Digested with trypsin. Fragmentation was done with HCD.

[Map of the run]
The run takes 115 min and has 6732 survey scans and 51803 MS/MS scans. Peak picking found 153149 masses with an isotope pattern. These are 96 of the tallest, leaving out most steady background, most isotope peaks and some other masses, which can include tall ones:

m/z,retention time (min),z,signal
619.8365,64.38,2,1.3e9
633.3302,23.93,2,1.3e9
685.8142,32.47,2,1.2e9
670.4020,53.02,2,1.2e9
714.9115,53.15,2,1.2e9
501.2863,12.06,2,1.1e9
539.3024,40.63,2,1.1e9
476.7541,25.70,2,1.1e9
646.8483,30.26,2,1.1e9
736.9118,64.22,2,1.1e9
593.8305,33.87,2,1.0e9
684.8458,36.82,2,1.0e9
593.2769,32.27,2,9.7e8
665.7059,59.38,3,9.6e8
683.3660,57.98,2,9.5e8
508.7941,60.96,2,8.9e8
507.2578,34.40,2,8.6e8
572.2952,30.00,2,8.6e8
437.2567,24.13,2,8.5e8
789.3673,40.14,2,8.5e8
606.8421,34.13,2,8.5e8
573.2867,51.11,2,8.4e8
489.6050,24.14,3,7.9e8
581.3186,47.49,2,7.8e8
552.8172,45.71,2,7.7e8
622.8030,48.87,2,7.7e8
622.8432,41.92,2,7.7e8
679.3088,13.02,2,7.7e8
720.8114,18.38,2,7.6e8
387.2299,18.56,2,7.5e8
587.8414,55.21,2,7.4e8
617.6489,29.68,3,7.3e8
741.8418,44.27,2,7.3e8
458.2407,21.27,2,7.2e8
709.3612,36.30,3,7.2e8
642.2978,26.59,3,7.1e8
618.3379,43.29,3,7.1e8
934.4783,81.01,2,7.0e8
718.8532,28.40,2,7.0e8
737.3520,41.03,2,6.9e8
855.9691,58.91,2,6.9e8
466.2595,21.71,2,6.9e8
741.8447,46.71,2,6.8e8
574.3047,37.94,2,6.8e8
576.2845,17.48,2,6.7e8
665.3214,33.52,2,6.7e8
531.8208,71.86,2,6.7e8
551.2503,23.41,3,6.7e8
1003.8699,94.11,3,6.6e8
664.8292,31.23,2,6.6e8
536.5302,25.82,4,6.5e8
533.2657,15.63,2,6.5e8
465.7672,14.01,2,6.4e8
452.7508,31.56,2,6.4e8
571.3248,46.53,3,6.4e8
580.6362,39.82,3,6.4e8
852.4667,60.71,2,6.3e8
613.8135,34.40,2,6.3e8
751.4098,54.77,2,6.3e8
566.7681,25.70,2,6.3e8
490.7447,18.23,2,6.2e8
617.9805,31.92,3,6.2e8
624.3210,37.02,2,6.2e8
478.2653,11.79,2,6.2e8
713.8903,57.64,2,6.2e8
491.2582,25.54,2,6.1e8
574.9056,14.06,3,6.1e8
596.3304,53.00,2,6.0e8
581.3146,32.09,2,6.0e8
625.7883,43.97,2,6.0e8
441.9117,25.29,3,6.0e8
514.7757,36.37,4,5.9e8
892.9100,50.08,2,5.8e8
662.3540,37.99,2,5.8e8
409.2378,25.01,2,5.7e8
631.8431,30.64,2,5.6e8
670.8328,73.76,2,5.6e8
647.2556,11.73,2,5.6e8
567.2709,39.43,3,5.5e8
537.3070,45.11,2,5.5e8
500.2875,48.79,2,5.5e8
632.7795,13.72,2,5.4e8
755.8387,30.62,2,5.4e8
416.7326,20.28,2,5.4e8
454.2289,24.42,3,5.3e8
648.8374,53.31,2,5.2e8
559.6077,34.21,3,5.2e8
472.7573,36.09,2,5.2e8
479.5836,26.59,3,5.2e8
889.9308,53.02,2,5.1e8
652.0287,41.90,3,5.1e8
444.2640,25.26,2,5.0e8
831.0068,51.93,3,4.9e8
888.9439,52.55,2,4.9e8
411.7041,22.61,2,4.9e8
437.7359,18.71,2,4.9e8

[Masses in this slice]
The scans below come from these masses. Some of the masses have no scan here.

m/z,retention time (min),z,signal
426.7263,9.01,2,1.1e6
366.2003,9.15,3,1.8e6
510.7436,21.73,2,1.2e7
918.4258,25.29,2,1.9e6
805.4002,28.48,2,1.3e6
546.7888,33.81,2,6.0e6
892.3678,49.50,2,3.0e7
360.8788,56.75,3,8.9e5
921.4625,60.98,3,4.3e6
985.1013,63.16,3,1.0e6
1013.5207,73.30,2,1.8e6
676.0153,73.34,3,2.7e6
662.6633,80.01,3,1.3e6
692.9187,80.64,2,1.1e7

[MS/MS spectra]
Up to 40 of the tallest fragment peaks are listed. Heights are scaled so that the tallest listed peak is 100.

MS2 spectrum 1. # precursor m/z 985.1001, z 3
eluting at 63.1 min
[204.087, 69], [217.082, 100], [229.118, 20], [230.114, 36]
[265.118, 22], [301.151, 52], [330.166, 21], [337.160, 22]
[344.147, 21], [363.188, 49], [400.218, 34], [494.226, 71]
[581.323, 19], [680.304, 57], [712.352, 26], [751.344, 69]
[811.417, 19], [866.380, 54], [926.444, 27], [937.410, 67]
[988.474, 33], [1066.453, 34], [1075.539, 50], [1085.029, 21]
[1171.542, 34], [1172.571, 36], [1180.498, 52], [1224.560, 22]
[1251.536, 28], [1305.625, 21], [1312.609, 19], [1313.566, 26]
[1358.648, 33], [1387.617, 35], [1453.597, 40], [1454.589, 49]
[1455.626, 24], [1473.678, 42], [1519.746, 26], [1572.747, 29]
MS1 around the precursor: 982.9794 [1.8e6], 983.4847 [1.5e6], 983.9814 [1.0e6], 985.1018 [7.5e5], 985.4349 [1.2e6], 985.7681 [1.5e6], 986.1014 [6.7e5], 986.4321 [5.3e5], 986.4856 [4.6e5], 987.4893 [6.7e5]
Call: TDLDDSLQAHQYLSDANEADAWMSEK [99%]
Matched peaks:
mz,ion
217.082,b2
229.118,DL internal
330.166,b3
337.160,QAH internal
344.147,DLD internal
363.188,y3
400.218,SLQA internal
494.226,y4
680.304,y5
751.344,y6
866.380,y7
937.410,y8
1066.453,y9
1180.498,y10
1224.560,b11
1251.536,y11
1387.617,b12
1453.597,y13
1454.589,y13 13C

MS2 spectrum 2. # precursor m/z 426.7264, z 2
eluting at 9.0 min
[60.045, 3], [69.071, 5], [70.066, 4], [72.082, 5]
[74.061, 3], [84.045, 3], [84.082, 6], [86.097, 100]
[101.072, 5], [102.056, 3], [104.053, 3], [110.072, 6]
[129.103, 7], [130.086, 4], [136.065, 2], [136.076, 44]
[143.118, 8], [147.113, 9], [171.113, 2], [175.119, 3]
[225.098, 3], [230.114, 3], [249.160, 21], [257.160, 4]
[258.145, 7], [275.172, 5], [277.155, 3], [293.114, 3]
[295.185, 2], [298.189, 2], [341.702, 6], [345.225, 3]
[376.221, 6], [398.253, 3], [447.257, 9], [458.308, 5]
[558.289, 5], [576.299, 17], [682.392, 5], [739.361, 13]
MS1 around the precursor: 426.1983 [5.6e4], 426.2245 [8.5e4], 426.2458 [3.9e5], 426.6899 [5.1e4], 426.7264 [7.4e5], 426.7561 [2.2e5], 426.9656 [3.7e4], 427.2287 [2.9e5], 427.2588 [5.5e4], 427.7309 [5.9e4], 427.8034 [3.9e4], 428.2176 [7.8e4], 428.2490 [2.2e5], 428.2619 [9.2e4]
Call: IYEATQK [99%]
Matched peaks:
mz,ion
74.061,imm T
84.045,imm E-H2O
84.082,imm K-NH3
86.097,imm L/I
101.072,imm Q
102.056,imm E
129.103,y1-H2O
130.086,y1-NH3
136.076,imm Y
147.113,y1
230.114,TQ internal
249.160,a2
257.160,y2-H2O
258.145,y2-NH3
275.172,y2
277.155,b2
293.114,YE internal
376.221,y3
447.257,y4
558.289,y5-H2O
576.299,y5
739.361,y6

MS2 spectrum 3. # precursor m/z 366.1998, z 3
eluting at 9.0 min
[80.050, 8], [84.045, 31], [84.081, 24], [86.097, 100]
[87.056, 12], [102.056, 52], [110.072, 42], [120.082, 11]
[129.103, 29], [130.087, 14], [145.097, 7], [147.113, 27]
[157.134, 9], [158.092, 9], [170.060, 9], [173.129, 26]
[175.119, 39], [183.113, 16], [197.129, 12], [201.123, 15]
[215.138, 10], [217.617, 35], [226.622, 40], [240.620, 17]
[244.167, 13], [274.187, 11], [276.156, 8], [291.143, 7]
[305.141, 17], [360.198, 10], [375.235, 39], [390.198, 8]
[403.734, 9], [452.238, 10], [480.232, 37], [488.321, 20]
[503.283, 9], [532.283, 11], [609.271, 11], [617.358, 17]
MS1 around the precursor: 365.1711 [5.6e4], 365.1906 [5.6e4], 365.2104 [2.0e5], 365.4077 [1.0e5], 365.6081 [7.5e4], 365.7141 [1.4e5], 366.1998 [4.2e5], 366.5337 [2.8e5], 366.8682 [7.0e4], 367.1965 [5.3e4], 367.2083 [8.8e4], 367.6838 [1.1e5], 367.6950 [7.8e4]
Call: ERGHELTVR [99%]
Matched peaks:
mz,ion
84.045,imm E-H2O
86.097,imm L/I
102.056,a1
110.072,imm H
158.092,y1-NH3
173.129,TV-CO internal
175.119,y1
183.113,TV-H2O internal
197.129,LT-H2O internal
201.123,TV internal
215.138,LT internal
240.620,b4²⁺
274.187,y2
305.141,b5²⁺
360.198,p-H2O³⁺
375.235,y3
452.238,a4
480.232,b4
488.321,y4
609.271,b5
617.358,y5

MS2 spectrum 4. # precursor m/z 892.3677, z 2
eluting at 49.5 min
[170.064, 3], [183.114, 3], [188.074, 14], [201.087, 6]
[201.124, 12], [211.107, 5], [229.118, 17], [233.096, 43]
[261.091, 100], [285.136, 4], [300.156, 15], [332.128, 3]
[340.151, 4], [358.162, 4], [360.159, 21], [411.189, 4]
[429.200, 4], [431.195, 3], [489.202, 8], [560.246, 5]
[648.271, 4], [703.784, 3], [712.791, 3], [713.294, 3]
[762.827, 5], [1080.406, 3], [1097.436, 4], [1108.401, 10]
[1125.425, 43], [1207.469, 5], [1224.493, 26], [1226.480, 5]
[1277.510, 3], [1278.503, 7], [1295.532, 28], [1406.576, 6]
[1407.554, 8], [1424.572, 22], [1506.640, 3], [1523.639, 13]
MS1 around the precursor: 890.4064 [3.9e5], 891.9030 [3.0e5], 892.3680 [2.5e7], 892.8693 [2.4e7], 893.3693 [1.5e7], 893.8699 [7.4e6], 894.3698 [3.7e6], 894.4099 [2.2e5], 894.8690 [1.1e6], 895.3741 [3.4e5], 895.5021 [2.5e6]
Call: unidentified

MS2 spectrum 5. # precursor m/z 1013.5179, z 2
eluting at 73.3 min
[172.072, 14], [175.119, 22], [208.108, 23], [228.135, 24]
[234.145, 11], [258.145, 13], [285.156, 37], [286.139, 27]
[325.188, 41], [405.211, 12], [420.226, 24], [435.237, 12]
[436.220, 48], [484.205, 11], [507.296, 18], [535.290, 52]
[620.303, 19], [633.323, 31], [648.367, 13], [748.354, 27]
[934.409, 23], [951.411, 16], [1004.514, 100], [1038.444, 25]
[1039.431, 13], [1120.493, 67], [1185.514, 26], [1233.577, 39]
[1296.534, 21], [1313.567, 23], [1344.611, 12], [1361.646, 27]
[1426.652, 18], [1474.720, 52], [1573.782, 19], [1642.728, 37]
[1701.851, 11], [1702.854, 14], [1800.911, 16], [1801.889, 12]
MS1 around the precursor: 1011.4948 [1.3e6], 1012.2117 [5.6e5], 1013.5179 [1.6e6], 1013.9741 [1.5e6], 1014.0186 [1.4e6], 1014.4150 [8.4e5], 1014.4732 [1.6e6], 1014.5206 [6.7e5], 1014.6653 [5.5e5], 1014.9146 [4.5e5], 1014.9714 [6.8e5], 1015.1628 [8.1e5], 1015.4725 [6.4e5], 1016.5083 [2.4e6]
Call: QPVQVLQIWADDVETER [99%]
Matched peaks:
mz,ion
175.119,y1
208.108,b2-H2O
228.135,VQ internal
325.188,b3
405.211,y3
435.237,b4-H2O
436.220,b4-NH3
535.290,b5-NH3
633.323,y5
648.367,b6-NH3
748.354,y6
934.409,y8
1004.514,p-H2O²⁺
1120.493,y9
1233.577,y10
1344.611,y11-NH3
1361.646,y11
1474.720,y12
1573.782,y13
1701.851,y14
1702.854,y14 13C
1800.911,y15
Another precursor seems to contribute: NGLVSEIQFSSEDAEWSK/2 at m/z 1013.47, with b2 172.072, y2 234.145, b3 285.156, y3 420.226, y5 620.303, y8 951.411, y9 1038.444, y10 1185.514, y11 1313.567, y12 1426.652, y14 1642.728

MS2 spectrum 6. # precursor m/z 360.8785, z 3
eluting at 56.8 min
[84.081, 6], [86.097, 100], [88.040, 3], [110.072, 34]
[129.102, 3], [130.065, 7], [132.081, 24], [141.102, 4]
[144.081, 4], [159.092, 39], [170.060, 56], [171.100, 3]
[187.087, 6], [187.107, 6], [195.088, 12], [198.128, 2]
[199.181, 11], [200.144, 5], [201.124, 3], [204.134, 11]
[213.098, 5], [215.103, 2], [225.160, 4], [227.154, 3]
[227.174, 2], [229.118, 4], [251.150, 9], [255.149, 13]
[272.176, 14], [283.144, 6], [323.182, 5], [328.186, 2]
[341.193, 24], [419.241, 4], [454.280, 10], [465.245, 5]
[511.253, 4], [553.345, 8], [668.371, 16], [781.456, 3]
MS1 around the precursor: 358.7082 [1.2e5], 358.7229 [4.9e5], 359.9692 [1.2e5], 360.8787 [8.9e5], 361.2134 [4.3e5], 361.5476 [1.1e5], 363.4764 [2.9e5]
Call: WILDVLHGK [99%]
Matched peaks:
mz,ion
84.081,imm K-NH3
86.097,imm L/I
88.040,imm D
110.072,imm H
129.102,y1-H2O
159.092,imm W
171.100,y3²⁺
187.107,y2-NH3
195.088,HG internal
199.181,IL-CO internal
201.124,LD-CO internal
204.134,y2
215.103,DV internal
227.174,IL internal
229.118,LD internal
251.150,LH internal
272.176,a2
323.182,y3-H2O
328.186,LDV internal
341.193,y3
454.280,y4
465.245,DVLH internal
553.345,y5
668.371,y6
781.456,y7

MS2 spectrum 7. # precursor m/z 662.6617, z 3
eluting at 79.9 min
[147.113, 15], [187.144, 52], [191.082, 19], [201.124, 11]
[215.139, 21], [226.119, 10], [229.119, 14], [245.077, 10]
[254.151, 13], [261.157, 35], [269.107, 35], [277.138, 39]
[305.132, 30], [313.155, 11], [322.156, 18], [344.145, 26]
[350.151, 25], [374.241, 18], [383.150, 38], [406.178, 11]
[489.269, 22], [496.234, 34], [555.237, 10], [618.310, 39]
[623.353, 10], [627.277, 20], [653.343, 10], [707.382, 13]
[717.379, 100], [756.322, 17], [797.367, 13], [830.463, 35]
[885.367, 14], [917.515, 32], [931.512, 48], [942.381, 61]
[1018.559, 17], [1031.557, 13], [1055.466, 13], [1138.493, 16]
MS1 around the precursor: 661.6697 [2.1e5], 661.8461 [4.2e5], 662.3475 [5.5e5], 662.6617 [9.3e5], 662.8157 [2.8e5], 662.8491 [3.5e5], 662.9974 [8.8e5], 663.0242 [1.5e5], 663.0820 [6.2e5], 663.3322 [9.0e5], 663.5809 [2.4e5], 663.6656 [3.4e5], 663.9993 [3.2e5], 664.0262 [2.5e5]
Call: MHNIMEEGITIVEDLNK [99%]
Matched peaks:
mz,ion
147.113,y1
187.144,IT-CO internal
201.124,VE-CO internal
215.139,IT internal
229.119,VE internal
245.077,ED internal
261.157,y2
269.107,b2
305.132,b5-H2O²⁺
344.145,VED internal
374.241,y3
383.150,b3
489.269,y4
496.234,b4
618.310,y5
627.277,b5
717.379,y6
756.322,b6
830.463,y7
885.367,b7
931.512,y8
942.381,b8
1055.466,b9
1138.493,b10-H2O

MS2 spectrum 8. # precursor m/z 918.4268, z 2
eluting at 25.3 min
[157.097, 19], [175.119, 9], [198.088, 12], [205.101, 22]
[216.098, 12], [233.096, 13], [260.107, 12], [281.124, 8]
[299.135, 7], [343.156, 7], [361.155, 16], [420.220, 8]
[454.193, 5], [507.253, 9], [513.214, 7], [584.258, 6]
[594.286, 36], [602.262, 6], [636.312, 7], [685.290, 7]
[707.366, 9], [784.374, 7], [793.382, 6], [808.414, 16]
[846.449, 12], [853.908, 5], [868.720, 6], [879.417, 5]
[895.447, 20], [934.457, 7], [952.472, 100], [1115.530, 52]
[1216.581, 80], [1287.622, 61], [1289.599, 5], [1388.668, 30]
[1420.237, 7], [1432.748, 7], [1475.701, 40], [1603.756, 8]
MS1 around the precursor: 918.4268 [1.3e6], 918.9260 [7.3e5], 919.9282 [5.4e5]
Call: TMQSTATYGSTISSGTSR [99%]
Matched peaks:
mz,ion
175.119,y1
198.088,QS-H2O internal
205.101,a2
216.098,QS internal
233.096,b2
260.107,MQ internal
361.155,b3
420.220,y4
507.253,y5
594.286,y6
602.262,b6-H2O
707.366,y7
793.382,y16-H2O²⁺
808.414,y8
895.447,y9
934.457,y10-H2O
952.472,y10
1115.530,y11
1216.581,y12
1287.622,y13
1388.668,y14
1475.701,y15
1603.756,y16

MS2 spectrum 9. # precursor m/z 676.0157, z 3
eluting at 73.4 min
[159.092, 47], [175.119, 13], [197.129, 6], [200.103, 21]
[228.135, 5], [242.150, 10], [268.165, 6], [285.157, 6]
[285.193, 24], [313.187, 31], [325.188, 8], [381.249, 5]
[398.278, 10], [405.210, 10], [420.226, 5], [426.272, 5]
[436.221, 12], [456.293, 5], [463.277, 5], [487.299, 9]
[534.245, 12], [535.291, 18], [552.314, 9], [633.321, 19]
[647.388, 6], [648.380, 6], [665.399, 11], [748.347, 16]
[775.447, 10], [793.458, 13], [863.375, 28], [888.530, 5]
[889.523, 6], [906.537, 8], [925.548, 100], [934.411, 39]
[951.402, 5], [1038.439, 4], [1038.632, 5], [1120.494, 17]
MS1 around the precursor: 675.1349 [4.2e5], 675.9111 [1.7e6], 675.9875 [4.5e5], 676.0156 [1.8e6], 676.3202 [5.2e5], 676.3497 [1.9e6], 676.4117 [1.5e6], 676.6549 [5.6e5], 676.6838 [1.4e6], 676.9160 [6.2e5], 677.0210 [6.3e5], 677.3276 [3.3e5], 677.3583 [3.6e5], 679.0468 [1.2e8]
Same neutral mass as scan 5, in a different charge state and at about the same time. Shared peaks include that scan's b3, y1, y3, y5, y6, y8 and y9.
Call: QPVQVLQIWADDVETER [99%]
Matched peaks:
mz,ion
159.092,imm W
175.119,y1
197.129,PV internal
228.135,VQ internal
242.150,LQ internal
325.188,b3
405.210,y3
436.221,b4-NH3
535.291,b5-NH3
552.314,b5
633.321,y5
647.388,b6-H2O
665.399,b6
748.347,y6
775.447,b7-H2O
793.458,b7
863.375,y7
888.530,b8-H2O
889.523,b8-NH3
906.537,b8
934.411,y8
1120.494,y9
Another precursor seems to contribute: AGALIPLLDLAQR/2 at m/z 675.91, with b3 200.103, b4 313.187, b5 426.272, y4 487.299, y8 925.548, y9 1038.632

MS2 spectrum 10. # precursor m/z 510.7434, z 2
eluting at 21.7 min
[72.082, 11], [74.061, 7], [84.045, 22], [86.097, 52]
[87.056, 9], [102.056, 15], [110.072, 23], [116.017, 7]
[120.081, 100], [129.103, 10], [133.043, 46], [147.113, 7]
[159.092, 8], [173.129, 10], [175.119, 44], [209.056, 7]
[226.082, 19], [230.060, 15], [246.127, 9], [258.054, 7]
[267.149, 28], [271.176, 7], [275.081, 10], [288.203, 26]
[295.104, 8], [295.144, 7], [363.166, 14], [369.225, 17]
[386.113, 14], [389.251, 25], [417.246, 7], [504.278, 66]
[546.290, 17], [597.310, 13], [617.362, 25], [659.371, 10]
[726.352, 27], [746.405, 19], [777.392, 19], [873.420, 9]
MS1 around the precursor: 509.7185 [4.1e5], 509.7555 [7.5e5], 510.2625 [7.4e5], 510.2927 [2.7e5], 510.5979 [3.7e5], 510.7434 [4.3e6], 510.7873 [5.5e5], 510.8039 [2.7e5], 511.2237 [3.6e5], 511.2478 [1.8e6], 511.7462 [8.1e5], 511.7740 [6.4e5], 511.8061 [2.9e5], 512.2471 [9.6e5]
Call: C[Carbamidomethyl]NSLEEIR [98%]
Matched peaks:
mz,ion
84.045,imm E-H2O
86.097,imm L/I
87.056,imm N
102.056,imm E
133.043,a1
175.119,y1
258.054,b2-NH3
271.176,y2-NH3
275.081,b2
288.203,y2
417.246,y3
546.290,y4
659.371,y5
746.405,y6
Another precursor seems to contribute: ENC[Carbamidomethyl]IDTLR/2 at m/z 510.74, with y3 389.251, y4 504.278, y5 617.362, y6 777.392

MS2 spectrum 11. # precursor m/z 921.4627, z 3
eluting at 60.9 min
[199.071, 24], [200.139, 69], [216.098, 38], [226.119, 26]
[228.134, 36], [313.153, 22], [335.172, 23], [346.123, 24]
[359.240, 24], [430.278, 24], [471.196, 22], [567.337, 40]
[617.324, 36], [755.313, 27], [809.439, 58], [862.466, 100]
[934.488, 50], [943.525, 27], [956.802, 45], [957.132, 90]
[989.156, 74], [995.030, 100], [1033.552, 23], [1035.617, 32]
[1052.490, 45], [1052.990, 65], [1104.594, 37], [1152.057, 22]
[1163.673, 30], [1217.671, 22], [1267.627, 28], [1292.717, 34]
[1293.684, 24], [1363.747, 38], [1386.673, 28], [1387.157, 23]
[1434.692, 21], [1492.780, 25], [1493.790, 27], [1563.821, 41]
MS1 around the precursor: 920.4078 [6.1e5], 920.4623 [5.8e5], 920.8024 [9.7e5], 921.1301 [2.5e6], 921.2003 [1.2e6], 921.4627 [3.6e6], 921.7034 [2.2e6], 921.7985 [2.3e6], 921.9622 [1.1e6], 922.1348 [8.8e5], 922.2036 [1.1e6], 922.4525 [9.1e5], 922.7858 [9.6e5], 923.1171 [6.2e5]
Call: QVASEEEPQSLAEAEQLLNQHAAIR via the M+1 peak [90%]
Matched peaks:
mz,ion
200.139,a2
228.134,b2
313.153,PQS internal
346.123,SEE internal
359.240,y3
430.278,y4
567.337,y5
755.313,b7-H2O
809.439,y7
995.030,y18²⁺
1035.617,y9
1163.673,y10
1267.627,y23²⁺
1292.717,y11
1363.747,y12
1492.780,y13
1493.790,y13 13C
1563.821,y14

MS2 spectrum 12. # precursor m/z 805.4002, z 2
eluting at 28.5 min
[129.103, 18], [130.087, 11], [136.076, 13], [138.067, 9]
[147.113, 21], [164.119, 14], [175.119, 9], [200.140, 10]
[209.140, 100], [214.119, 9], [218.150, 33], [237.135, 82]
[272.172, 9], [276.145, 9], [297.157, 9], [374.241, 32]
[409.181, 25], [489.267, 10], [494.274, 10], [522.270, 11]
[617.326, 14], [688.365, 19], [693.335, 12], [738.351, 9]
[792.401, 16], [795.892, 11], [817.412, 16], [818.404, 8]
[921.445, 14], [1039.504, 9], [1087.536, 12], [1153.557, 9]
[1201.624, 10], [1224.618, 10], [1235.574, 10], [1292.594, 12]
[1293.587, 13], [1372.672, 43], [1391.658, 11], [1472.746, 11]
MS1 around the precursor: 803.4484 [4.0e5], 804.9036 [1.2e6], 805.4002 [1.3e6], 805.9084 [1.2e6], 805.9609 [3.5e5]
Call: HVGDLGNVEAGADGVAK via the M+1 peak [90%]
Matched peaks:
mz,ion
129.103,y1-H2O
130.087,y1-NH3
147.113,y1
200.140,y2-H2O
209.140,a2
214.119,NV internal
218.150,y2
237.135,b2
276.145,b3-H2O
374.241,y4
409.181,b4
489.267,y5
494.274,a5
522.270,b5
617.326,y7
688.365,y8
693.335,b7
792.401,b8
795.892,p-H2O²⁺
817.412,y9
921.445,b9
1087.536,y12
1235.574,b13
1292.594,b14
1293.587,b14 13C
1372.672,y15
1391.658,b15

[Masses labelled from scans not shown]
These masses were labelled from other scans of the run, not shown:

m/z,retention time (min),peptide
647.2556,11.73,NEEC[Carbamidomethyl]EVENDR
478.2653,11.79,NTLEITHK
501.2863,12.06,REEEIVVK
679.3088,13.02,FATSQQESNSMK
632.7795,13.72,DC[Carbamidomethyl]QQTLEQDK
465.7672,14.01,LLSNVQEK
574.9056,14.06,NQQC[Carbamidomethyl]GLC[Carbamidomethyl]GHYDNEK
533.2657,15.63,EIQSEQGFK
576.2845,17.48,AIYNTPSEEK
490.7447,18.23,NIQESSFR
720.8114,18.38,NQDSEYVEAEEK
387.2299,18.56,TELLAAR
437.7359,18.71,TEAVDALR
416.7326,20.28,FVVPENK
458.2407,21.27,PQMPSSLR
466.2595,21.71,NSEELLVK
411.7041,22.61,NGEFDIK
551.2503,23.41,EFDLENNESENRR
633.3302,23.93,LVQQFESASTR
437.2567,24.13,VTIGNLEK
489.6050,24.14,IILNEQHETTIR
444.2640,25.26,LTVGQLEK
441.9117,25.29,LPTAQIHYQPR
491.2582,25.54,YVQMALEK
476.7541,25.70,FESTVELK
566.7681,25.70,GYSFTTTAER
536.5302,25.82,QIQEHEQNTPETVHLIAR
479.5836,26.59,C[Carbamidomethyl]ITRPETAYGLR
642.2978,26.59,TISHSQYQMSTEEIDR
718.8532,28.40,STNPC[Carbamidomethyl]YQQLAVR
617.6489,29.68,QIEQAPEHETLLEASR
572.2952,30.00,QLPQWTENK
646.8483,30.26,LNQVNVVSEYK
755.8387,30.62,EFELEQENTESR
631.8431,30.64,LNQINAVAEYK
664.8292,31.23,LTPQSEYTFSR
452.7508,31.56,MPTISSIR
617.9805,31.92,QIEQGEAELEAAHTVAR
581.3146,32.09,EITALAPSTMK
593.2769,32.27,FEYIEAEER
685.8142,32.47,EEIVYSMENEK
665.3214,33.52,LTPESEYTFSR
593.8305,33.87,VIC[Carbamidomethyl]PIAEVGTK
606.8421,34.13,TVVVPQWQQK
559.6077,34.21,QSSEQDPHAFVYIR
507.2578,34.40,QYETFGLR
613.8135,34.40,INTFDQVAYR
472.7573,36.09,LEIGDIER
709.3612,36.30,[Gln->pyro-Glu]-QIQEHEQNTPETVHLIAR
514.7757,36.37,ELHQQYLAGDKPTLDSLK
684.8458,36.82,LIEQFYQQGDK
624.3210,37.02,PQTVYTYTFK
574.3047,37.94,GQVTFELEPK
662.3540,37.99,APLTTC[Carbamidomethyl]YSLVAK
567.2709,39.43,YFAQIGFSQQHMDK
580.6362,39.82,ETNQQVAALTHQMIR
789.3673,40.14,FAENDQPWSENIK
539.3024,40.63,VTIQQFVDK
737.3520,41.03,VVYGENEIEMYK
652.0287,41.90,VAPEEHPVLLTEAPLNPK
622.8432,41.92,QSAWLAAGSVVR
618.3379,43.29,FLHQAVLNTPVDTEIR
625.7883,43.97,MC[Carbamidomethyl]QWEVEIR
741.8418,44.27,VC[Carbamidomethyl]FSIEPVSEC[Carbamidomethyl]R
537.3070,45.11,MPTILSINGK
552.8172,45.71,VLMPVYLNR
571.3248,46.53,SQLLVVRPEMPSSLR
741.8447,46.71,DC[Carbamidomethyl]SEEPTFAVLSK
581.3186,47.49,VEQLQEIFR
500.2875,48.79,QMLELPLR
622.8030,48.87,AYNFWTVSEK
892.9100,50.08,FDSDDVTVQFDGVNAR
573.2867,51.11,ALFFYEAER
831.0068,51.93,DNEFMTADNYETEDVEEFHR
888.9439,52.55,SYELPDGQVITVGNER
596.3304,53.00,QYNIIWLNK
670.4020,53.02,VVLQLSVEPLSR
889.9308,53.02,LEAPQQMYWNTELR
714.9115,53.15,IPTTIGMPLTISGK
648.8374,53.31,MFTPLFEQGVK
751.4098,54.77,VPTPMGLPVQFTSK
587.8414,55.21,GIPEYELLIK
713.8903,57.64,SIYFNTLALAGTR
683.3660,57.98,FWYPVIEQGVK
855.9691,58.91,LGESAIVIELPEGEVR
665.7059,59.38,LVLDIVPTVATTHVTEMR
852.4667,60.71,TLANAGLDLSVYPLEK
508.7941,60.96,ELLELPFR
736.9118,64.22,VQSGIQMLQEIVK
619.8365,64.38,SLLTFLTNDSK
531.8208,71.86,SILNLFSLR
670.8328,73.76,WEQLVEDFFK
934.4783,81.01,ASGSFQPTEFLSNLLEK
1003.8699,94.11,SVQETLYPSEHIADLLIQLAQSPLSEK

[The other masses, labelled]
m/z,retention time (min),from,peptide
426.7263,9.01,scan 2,IYEATQK
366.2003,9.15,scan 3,ERGHELTVR
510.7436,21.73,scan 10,C[Carbamidomethyl]NSLEEIR
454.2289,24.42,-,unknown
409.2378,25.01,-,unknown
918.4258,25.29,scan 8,TMQSTATYGSTISSGTSR
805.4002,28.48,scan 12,HVGDLGNVEAGADGVAK via the M+1 peak
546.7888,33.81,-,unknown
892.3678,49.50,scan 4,unknown
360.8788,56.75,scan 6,WILDVLHGK
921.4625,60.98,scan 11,QVASEEEPQSLAEAEQLLNQHAAIR via the M+1 peak
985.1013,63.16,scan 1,TDLDDSLQAHQYLSDANEADAWMSEK
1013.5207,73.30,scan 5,QPVQVLQIWADDVETER
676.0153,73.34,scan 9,QPVQVLQIWADDVETER
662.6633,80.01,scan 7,MHNIMEEGITIVEDLNK
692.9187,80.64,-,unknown